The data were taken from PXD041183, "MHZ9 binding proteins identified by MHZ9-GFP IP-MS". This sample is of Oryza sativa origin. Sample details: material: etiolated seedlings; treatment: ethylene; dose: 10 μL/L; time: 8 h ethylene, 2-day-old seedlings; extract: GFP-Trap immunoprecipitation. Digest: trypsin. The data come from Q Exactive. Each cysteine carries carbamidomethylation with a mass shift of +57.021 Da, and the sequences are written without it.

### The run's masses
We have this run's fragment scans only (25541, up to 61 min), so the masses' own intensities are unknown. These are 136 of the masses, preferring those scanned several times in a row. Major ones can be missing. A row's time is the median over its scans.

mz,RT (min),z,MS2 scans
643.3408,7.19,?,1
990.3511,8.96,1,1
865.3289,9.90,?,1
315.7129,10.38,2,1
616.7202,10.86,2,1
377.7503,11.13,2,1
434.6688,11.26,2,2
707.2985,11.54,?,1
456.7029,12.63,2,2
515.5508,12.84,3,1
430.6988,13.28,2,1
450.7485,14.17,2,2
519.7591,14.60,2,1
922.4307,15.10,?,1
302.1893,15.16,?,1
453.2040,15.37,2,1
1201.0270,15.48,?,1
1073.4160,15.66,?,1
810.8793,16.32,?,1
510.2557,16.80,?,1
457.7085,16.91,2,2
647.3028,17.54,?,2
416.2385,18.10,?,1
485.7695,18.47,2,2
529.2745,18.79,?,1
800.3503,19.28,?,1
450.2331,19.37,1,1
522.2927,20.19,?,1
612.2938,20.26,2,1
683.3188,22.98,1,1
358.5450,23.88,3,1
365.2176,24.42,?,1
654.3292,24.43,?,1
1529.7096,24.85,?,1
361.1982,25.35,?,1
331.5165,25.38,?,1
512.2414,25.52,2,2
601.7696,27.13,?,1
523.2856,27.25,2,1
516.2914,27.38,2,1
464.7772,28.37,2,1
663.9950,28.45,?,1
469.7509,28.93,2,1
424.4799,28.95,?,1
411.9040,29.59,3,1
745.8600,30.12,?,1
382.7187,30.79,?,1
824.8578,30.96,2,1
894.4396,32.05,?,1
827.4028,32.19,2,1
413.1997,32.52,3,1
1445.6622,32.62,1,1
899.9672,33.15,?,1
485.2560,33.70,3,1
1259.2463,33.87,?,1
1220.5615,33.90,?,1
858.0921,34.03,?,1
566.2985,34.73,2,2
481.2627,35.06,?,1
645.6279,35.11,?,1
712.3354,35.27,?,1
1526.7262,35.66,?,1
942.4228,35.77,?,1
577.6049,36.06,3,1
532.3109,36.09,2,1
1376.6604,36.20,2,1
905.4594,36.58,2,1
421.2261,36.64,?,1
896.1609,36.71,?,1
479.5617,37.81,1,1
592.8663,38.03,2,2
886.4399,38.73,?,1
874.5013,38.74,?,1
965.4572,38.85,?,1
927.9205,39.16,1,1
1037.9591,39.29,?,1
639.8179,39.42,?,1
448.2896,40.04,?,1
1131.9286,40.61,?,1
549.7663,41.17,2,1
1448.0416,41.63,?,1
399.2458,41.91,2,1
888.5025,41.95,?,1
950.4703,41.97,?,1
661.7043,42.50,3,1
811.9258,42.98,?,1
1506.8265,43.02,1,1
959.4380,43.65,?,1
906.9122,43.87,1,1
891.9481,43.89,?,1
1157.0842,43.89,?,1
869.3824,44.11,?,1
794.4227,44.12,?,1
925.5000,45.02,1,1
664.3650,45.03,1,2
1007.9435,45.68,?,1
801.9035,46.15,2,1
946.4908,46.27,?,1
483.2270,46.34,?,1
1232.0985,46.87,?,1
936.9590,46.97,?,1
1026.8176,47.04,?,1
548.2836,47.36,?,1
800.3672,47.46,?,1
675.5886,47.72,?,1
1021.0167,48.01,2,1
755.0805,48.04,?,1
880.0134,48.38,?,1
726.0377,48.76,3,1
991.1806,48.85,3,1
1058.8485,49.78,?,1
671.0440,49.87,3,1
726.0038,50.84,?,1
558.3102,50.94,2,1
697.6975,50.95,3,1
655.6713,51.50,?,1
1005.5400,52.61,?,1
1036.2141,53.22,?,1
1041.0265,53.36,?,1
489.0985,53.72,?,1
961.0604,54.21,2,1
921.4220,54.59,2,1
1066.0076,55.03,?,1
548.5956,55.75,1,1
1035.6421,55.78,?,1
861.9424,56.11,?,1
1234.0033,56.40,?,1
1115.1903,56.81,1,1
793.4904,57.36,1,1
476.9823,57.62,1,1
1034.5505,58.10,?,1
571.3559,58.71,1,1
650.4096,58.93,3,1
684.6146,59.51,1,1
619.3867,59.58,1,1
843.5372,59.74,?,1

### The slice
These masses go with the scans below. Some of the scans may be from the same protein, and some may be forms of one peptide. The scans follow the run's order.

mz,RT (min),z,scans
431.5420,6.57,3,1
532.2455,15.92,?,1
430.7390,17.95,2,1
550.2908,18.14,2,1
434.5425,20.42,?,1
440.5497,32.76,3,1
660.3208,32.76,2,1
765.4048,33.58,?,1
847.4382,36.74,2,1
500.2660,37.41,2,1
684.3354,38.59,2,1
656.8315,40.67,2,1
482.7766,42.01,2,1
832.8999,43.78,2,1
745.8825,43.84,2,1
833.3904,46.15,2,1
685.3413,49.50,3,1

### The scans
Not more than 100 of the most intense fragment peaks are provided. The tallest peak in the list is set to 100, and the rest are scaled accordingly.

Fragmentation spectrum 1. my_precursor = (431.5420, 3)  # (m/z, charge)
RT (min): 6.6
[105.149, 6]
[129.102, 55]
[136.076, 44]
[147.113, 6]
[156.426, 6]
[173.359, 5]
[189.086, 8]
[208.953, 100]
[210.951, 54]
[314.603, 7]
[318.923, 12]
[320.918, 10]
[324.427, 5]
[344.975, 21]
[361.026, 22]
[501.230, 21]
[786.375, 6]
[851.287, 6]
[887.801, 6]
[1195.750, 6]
Ions assigned: -
Best match: none found

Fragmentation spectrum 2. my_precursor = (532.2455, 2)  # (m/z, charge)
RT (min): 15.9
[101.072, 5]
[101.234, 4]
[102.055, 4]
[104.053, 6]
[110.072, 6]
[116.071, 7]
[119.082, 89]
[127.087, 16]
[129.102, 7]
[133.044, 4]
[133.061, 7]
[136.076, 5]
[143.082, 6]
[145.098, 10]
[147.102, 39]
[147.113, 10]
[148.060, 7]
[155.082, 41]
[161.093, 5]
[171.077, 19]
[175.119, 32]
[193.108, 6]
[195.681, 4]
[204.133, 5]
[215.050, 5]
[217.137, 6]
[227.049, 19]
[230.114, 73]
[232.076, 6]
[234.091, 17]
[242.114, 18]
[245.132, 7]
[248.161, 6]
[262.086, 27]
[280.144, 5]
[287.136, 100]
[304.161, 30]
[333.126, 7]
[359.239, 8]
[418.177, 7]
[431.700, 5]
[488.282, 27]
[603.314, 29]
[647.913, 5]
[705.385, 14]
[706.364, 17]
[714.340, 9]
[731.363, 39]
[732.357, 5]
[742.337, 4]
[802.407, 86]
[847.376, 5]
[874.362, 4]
Ions assigned: 101.072 imm. Q; 102.055 imm. E; 133.044 imm. C(cam); 175.119 y1; 234.091 a2; 262.086 b2; 333.126 b3; 359.239 y3; 488.282 y4; 603.314 y5; 714.340 y6-NH3; 731.363 y6; 802.407 y7
Best match: TCAQDEALR [0.99]

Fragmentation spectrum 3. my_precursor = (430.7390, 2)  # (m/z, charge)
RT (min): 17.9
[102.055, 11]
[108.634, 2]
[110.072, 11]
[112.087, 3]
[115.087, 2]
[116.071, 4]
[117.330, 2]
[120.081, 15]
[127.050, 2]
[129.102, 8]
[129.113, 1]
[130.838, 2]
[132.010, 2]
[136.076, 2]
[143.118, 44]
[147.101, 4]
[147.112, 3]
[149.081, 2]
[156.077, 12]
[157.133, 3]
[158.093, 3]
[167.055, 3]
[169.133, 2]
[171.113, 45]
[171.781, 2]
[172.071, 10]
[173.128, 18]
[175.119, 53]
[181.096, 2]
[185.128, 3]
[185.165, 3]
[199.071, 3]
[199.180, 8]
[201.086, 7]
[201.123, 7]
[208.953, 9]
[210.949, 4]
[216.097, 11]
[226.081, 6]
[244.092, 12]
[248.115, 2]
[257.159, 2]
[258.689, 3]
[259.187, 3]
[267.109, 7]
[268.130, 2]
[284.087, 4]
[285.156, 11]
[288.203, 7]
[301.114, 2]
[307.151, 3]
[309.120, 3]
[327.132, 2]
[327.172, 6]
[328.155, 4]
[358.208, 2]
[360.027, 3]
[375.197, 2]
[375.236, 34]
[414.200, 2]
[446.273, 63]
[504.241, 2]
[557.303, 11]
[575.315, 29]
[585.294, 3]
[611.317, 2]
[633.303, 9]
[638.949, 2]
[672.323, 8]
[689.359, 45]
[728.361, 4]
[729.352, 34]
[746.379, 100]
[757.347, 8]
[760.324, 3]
Ions assigned: 102.055 imm. E; 112.087 imm. R-NH3; 129.113 imm. R; 143.118 a2; 158.093 y1-NH3; 171.113 b2; 172.071 internal-GN; 173.128 internal-SI-CO; 175.119 y1; 201.086 internal-EA; 201.123 internal-SI; 216.097 internal-NE-CO; 226.081 internal-NE-H2O; 244.092 internal-NE; 257.159 a3; 268.130 b3-NH3; 285.156 b3; 288.203 y2; 301.114 internal-GNE; 358.208 y3-NH3; 375.236 y3; 414.200 b4; 446.273 y4; 557.303 y5-H2O; 575.315 y5; 689.359 y6; 729.352 y7-NH3; 746.379 y7
Best match: LGNEASIR with an M+1 precursor [0.99]

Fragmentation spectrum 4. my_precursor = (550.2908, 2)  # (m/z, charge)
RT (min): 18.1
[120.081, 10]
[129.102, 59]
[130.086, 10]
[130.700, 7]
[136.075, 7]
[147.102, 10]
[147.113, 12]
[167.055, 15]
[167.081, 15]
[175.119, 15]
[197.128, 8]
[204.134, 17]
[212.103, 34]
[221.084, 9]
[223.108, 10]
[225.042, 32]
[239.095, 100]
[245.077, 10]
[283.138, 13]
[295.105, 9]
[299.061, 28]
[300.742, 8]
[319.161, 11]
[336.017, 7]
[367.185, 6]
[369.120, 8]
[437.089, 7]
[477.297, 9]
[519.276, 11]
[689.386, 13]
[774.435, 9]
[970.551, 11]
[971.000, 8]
Ions assigned: -
Best match: not identified

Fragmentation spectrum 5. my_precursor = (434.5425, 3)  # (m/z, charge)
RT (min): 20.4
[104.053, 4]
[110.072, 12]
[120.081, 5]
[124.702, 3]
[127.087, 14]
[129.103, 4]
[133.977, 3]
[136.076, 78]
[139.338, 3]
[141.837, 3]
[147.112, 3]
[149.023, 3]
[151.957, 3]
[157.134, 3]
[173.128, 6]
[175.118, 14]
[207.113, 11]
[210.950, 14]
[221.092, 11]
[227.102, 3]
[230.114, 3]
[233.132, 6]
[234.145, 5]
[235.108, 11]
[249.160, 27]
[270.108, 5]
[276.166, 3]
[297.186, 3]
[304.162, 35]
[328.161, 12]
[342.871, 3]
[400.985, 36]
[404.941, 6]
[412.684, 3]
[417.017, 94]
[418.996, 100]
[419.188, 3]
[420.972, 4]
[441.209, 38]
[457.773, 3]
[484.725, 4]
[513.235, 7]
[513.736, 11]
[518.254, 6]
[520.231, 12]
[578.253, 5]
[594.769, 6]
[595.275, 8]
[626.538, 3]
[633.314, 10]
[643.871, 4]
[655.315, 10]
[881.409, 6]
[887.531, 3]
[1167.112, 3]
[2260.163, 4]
Ions assigned: 110.072 imm. H; 136.076 imm. Y; 175.118 y1; 249.160 a2; 304.162 y2; 328.161 y5²⁺; 419.188 y3; 441.209 y7²⁺; 484.725 y8²⁺; 513.235 y9²⁺; 578.253 internal-PEHVD; 594.769 y10²⁺; 595.275 y10²⁺ isotope; 655.315 y5; 881.409 y7
Best match: LYGSPEHVDER [0.99]

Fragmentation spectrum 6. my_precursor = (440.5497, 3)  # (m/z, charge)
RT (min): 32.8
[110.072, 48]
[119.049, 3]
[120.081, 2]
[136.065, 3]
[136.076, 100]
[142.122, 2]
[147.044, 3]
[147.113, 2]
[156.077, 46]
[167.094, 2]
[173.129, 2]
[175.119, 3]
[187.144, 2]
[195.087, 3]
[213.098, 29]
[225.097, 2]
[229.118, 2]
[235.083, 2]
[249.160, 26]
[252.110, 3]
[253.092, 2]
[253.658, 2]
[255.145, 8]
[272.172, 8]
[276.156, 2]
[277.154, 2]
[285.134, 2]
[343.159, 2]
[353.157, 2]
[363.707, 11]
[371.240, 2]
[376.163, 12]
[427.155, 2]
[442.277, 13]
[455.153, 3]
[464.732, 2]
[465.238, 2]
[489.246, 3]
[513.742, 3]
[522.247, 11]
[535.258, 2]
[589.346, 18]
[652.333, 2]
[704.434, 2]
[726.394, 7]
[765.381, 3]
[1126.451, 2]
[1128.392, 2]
Ions assigned: 110.072 imm. H; 120.081 imm. F; 136.076 imm. Y; 175.119 y1; 225.097 internal-DH-CO; 229.118 internal-ID; 249.160 a2; 253.092 internal-DH; 255.145 y2-NH3; 272.172 y2; 277.154 b2; 285.134 internal-HF; 363.707 y6²⁺; 371.240 y3; 442.277 y4; 455.153 internal-DSDH; 464.732 y8²⁺; 513.742 y9-NH3²⁺; 522.247 y9²⁺; 589.346 y5; 726.394 y6
Best match: YIDSDHFAVPR [0.99]

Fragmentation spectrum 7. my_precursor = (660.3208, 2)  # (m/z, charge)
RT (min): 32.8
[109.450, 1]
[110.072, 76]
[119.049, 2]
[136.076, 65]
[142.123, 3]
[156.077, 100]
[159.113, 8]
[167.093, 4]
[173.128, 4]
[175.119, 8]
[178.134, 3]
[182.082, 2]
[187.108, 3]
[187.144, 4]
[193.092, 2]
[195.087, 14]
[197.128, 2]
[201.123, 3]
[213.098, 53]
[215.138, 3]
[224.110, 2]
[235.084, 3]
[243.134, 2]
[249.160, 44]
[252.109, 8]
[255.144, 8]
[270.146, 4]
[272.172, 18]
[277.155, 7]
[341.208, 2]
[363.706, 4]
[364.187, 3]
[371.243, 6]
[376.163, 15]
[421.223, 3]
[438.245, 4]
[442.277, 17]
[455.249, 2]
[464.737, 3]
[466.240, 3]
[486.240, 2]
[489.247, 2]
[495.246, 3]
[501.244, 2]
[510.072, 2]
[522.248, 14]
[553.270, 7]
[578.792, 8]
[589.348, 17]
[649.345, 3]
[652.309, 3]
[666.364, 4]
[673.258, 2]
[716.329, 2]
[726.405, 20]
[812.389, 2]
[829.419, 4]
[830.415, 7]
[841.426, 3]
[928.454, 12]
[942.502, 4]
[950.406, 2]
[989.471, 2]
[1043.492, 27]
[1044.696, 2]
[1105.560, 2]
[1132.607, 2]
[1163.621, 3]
The same neutral mass as scan 6, at another charge and at about the same time. Shared peaks include that scan's y2, y3, y4, y5, y6, y6²⁺, y8²⁺ and y9²⁺.
Ions assigned: 110.072 imm. H; 136.076 imm. Y; 175.119 y1; 197.128 internal-VP; 249.160 a2; 255.144 y2-NH3; 272.172 y2; 277.155 b2; 363.706 y6²⁺; 364.187 a3; 371.243 y3; 421.223 y7²⁺; 442.277 y4; 464.737 y8²⁺; 522.248 y9²⁺; 578.792 y10²⁺; 589.348 y5; 726.405 y6; 841.426 y7; 1043.492 y9
Best match: YIDSDHFAVPR [0.99]

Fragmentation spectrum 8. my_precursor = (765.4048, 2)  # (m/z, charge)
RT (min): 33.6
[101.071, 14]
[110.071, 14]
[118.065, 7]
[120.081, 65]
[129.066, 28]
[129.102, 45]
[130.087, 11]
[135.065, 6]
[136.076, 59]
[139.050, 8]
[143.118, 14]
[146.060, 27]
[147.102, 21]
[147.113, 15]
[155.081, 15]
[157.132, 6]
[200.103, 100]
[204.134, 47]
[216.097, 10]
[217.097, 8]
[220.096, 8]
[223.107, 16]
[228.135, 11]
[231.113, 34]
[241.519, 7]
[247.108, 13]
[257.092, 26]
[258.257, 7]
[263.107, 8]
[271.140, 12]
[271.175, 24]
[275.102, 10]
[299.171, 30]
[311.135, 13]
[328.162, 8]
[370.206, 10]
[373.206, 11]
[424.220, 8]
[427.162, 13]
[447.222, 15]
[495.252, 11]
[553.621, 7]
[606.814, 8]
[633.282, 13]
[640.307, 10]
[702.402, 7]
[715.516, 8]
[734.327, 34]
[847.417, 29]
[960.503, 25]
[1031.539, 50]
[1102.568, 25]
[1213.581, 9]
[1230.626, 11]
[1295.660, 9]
Ions assigned: 101.071 a1; 129.102 y1-H2O; 130.087 y1-NH3; 147.113 y1; 200.103 b2; 204.134 y2; 271.175 a3; 299.171 b3; 960.503 y9; 1213.581 b11
Best match: QAVDRESPRSSLGK [0.80]

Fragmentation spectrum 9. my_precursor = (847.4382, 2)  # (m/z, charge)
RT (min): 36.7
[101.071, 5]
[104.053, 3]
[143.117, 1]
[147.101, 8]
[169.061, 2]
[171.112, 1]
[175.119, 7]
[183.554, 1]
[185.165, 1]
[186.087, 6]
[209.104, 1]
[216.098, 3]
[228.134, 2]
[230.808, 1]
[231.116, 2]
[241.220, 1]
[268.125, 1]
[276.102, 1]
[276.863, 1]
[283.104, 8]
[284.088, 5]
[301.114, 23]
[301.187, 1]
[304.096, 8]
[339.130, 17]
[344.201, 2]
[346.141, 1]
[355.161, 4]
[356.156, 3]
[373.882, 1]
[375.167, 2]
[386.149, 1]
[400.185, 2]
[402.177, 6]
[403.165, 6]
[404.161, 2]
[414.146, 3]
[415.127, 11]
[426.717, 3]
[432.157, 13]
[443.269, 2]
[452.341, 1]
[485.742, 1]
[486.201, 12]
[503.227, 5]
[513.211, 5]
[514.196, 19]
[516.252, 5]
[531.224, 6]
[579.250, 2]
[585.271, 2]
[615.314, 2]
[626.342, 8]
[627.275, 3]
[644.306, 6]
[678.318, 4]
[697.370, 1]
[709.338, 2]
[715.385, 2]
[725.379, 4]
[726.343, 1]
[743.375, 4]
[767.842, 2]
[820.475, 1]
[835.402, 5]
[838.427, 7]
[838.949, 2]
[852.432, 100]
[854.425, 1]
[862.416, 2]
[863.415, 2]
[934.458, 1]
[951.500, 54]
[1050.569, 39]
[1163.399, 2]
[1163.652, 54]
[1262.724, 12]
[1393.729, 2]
Ions assigned: 101.071 a1; 104.053 imm. M; 143.117 internal-AV-CO; 169.061 b2-NH3; 171.112 internal-AV; 175.119 y1; 186.087 b2; 209.104 internal-HA; 231.116 internal-MV; 283.104 b3-H2O; 284.088 b3-NH3; 301.114 b3; 304.096 internal-GDM; 344.201 internal-MVL; 346.141 internal-DMV; 403.165 internal-GDMV; 404.161 a4; 414.146 b4-H2O; 415.127 b4-NH3; 426.717 y8²⁺; 432.157 b4; 443.269 internal-MVLV; 503.227 a5; 513.211 b5-H2O; 514.196 b5-NH3; 531.224 b5; 579.250 internal-PEGSHA; 626.342 y6; 627.275 b6-NH3; 644.306 b6; 715.385 a7; 726.343 b7-NH3; 743.375 b7; 835.402 y8-NH3; 838.427 p-H2O²⁺; 852.432 y8; 951.500 y9; 1050.569 y10; 1163.652 y11; 1262.724 y12
Best match: QGDMVLVVPEGSHAVR [0.99]

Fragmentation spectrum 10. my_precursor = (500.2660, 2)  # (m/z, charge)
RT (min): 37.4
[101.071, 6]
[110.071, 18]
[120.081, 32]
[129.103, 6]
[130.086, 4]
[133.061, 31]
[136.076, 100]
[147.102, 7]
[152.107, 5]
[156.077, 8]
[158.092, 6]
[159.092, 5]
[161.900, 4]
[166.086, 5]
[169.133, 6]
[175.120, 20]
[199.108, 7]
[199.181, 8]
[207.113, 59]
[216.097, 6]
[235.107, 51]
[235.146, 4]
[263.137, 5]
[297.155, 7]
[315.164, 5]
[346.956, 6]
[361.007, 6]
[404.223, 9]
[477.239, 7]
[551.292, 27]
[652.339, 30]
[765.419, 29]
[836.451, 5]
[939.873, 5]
Ions assigned: 120.081 imm. F; 136.076 imm. Y; 158.092 y1-NH3; 175.120 y1; 207.113 a2; 235.107 b2; 404.223 y4; 551.292 y5; 652.339 y6; 765.419 y7; 836.451 y8
Best match: YALTFSAAR [0.99]

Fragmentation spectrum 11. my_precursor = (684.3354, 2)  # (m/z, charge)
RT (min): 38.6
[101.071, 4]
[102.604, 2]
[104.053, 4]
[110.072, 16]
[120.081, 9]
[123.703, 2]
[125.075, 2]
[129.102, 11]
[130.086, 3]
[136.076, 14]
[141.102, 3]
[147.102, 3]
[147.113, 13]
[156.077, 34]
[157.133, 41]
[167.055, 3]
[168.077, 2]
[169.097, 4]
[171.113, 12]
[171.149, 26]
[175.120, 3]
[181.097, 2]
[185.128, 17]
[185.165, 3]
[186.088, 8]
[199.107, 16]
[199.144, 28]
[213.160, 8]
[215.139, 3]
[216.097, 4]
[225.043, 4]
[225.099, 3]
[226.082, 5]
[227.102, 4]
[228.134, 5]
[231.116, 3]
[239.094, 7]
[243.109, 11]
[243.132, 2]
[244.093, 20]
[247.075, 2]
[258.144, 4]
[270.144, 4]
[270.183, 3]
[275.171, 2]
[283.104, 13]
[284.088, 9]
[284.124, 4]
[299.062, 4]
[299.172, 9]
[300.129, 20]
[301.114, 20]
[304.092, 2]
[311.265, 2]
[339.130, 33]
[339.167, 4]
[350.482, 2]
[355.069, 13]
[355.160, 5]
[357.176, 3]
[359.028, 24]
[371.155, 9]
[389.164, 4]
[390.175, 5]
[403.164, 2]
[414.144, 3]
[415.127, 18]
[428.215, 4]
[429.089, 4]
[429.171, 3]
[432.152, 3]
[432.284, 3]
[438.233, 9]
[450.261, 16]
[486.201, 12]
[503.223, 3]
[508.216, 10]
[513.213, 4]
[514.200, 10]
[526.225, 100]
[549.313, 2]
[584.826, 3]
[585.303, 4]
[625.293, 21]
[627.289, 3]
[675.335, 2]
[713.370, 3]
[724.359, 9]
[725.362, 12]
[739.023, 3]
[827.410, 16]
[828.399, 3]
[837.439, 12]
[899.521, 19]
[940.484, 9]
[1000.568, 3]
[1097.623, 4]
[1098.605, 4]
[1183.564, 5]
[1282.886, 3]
Relative to scan 9, this peptide measures about 326.21 Da lighter. Shared peaks include that scan's b2, b3 and b4. Shifted by that mass: scan 9's y6 to 300.129 (y3 here), y8 to 526.225 (y5 here), y9 to 625.293 (y6 here), y10 to 724.359 (y7 here), y11 to 837.439 (y8 here).
Ions assigned: 101.071 a1; 104.053 imm. M; 110.072 imm. H; 156.077 y1; 168.077 b2-H2O; 186.088 b2; 225.099 y2-H2O; 243.109 y2; 283.104 b3-H2O; 284.088 b3-NH3; 284.124 internal-PEG; 300.129 y3; 301.114 b3; 371.155 internal-PEGS; 403.164 internal-GDMV; 414.144 b4-H2O; 415.127 b4-NH3; 429.171 y4; 432.152 b4; 508.216 y5-H2O; 513.213 b5-H2O; 514.200 b5-NH3; 526.225 y5; 625.293 y6; 627.289 b6-NH3; 675.335 p-H2O²⁺; 724.359 y7; 725.362 b7-H2O; 837.439 y8
Best match: QGDMVLVVPEGSH [0.99]

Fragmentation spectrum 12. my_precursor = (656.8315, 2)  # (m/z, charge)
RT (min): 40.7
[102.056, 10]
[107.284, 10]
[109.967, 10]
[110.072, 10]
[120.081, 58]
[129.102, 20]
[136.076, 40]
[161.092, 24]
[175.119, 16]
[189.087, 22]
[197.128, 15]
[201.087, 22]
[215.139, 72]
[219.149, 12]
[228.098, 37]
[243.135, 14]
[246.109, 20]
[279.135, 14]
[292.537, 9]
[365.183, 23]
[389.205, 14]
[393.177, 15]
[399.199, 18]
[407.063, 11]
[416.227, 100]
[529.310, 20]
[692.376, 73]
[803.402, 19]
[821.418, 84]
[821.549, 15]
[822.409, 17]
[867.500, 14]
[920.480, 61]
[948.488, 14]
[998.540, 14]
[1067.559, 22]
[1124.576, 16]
Ions assigned: 102.056 imm. E; 120.081 imm. F; 136.076 imm. Y; 161.092 a2; 175.119 y1; 189.087 b2; 228.098 b3-H2O; 246.109 b3; 365.183 a4; 393.177 b4; 399.199 y4-NH3; 416.227 y4; 529.310 y5; 692.376 y6; 803.402 y7-H2O; 821.418 y7; 920.480 y8; 1067.559 y9; 1124.576 y10
Best match: TSGFVEYIPSGR [0.99]

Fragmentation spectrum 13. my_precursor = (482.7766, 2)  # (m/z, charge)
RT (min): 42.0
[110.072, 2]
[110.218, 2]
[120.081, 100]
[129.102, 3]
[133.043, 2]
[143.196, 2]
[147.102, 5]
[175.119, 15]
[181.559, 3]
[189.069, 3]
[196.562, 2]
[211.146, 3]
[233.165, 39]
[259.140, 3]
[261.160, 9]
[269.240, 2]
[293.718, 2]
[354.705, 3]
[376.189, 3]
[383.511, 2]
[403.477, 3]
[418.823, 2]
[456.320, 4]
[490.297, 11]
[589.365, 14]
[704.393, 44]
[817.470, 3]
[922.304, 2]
Ions assigned: 120.081 imm. F; 175.119 y1; 233.165 a2; 259.140 y2-NH3; 261.160 b2; 376.189 b3; 490.297 y4; 589.365 y5; 704.393 y6; 817.470 y7
Best match: FLDVTLTR [0.99]

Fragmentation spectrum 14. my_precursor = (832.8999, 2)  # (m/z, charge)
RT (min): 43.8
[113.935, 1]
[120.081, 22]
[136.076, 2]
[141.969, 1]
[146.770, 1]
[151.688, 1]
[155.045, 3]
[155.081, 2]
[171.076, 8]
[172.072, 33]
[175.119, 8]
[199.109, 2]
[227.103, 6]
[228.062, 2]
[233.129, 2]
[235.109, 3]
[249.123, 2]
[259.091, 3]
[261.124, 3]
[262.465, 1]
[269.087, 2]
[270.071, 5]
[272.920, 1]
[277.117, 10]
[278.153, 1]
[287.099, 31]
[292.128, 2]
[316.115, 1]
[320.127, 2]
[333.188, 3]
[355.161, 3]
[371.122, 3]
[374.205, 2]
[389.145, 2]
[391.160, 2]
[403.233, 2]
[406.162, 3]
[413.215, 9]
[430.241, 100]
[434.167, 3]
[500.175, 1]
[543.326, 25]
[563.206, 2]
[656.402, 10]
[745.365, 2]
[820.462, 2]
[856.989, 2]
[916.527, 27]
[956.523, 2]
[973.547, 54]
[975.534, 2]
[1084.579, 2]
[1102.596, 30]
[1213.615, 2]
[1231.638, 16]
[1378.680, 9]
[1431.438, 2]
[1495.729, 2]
Ions assigned: 120.081 imm. F; 136.076 imm. Y; 155.045 b2-NH3; 155.081 internal-GP; 172.072 b2; 175.119 y1; 233.129 internal-PY-CO; 249.123 internal-FE-CO; 259.091 internal-EE; 261.124 internal-PY; 269.087 b3-H2O; 270.071 b3-NH3; 277.117 internal-FE; 287.099 b3; 316.115 internal-EEG; 320.127 internal-GDF; 333.188 y3; 374.205 internal-PYI; 406.162 internal-FEE; 413.215 y4-NH3; 430.241 y4; 434.167 b4; 543.326 y5; 563.206 b5; 916.527 y8; 956.523 y9-NH3; 973.547 y9; 1084.579 y10-H2O; 1102.596 y10; 1213.615 y11-H2O; 1231.638 y11
Best match: NGDFEEGPYIIPGTR [0.99]

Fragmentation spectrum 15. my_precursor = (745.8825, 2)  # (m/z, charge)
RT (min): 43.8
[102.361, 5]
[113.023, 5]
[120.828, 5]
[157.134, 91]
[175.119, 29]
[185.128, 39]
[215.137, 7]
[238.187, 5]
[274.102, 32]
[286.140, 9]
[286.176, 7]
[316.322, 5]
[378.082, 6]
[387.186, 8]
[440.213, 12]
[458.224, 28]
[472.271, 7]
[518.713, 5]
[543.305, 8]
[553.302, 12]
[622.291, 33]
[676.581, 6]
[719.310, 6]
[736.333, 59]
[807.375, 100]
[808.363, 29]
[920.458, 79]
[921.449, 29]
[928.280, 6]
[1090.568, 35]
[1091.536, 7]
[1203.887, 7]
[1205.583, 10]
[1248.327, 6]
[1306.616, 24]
Ions assigned: 157.134 a2; 175.119 y1; 185.128 b2; 215.137 internal-IT; 274.102 internal-TDG; 286.140 internal-DGL; 286.176 b3; 387.186 internal-ITDG; 440.213 b5-H2O; 458.224 b5; 553.302 b6-H2O; 622.291 y5; 719.310 y6-NH3; 736.333 y6; 807.375 y7; 920.458 y8; 1090.568 y10; 1205.583 y11
Best match: AITDGLLANGNFER [0.99]

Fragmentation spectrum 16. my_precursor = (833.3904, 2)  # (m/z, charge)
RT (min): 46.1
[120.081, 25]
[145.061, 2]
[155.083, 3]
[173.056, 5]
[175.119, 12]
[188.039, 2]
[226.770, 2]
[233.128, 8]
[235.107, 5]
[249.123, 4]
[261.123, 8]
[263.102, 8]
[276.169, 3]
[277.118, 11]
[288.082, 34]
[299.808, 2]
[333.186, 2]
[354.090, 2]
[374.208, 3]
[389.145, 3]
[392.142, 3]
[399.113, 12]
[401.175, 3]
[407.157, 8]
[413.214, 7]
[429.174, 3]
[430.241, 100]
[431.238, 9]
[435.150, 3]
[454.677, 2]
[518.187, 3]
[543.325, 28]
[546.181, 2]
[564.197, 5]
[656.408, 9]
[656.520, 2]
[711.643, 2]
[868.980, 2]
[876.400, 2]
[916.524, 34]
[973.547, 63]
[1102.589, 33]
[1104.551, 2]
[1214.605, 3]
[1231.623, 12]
Relative to scan 14, this peptide measures about 0.98 Da heavier. The peaks in common include scan 14's y1, y3, y4, y5, y8, y9, y10 and y11. Moved by the same mass: scan 14's b2 to 173.056, b3 to 288.082, b4 to 435.150, b5 to 564.197.
Ions assigned: 120.081 imm. F; 145.061 a2; 155.083 internal-GP; 173.056 b2; 175.119 y1; 233.128 internal-PY-CO; 235.107 internal-DF-CO; 249.123 internal-FE-CO; 261.123 internal-PY; 263.102 internal-DF; 276.169 y2; 277.118 internal-FE; 288.082 b3; 333.186 y3; 374.208 internal-PYI; 392.142 internal-DFE; 407.157 a4; 413.214 y4-NH3; 430.241 y4; 435.150 b4; 543.325 y5; 546.181 b5-H2O; 564.197 b5; 656.408 y6; 916.524 y8; 973.547 y9; 1102.589 y10; 1214.605 y11-NH3; 1231.623 y11
Best match: N[Deamidated]GDFEEGPYIIPGTR [0.98]

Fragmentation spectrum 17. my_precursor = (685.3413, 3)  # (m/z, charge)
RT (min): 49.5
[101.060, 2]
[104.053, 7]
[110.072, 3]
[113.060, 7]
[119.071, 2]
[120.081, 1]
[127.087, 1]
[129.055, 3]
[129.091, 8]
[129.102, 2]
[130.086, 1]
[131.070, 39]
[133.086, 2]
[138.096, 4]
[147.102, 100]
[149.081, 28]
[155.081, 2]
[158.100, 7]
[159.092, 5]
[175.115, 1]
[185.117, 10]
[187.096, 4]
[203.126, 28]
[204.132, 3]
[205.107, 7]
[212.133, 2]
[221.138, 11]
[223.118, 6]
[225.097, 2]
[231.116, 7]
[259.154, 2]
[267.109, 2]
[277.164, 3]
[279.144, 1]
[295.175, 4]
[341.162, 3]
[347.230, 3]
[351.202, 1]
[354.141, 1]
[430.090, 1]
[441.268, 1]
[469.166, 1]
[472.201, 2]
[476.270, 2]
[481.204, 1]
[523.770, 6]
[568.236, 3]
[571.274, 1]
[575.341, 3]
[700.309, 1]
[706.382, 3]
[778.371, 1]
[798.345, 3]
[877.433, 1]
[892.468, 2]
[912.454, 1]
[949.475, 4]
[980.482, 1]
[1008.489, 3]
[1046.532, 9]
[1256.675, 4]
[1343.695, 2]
Ions assigned: 104.053 imm. M; 110.072 imm. H; 129.102 y1-H2O; 130.086 y1-NH3; 159.092 imm. W; 231.116 b2; 347.230 y3; 476.270 y4; 523.770 y9²⁺; 575.341 y5; 706.382 y6; 798.345 b7; 892.468 y7; 912.454 y16²⁺; 949.475 y8; 980.482 a9; 1008.489 b9; 1046.532 y9; 1256.675 y11; 1343.695 y12
Best match: MVVDEHSPLPGWMVESLK [0.99]

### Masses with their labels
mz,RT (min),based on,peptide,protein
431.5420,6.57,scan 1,unassigned,-
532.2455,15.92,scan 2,TCAQDEALR,a variant or close relative of DUF642 domain-containing protein (B9F3X8)
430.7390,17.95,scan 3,LGNEASIR with an M+1 precursor,DUF642 domain-containing protein (B9F3X8)
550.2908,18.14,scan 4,unassigned,-
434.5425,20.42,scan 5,LYGSPEHVDER,CTP synthase (Q0IMP1)
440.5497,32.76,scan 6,YIDSDHFAVPR,DUF642 domain-containing protein (B9F3X8)
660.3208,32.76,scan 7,YIDSDHFAVPR,DUF642 domain-containing protein (B9F3X8)
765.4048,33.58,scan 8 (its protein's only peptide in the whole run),QAVDRESPRSSLGK (uncertain),"Os02g0795200 protein (Q0DWU1), if the peptide is right (rests on one peptide)"
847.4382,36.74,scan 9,QGDMVLVVPEGSHAVR,DUF642 domain-containing protein (B9F3X8)
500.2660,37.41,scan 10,YALTFSAAR,DUF642 domain-containing protein (B9F3X8)
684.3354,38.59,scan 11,QGDMVLVVPEGSH,DUF642 domain-containing protein (B9F3X8)
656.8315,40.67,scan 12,TSGFVEYIPSGR,DUF642 domain-containing protein (B9F3X8)
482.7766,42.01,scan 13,FLDVTLTR,CTP synthase (Q0IMP1)
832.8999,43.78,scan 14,NGDFEEGPYIIPGTR,DUF642 domain-containing protein (B9F3X8)
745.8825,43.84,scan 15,AITDGLLANGNFER,DUF642 domain-containing protein (B9F3X8)
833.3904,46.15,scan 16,N[Deamidated]GDFEEGPYIIPGTR,DUF642 domain-containing protein (B9F3X8)
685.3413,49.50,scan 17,MVVDEHSPLPGWMVESLK,DUF642 domain-containing protein (B9F3X8)

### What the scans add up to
- Scans 2, 3, 6, 7, 9, 10, 11, 12, 14, 15, 16 and 17: 10 peptides of DUF642 domain-containing protein (OsJ_05823, B9F3X8) or of its close relatives.
- Scans 5 and 13: 2 peptides of CTP synthase (Os12g0556600, Q0IMP1). These scans cover residues 102-109 and 491-501 of its 590 residues.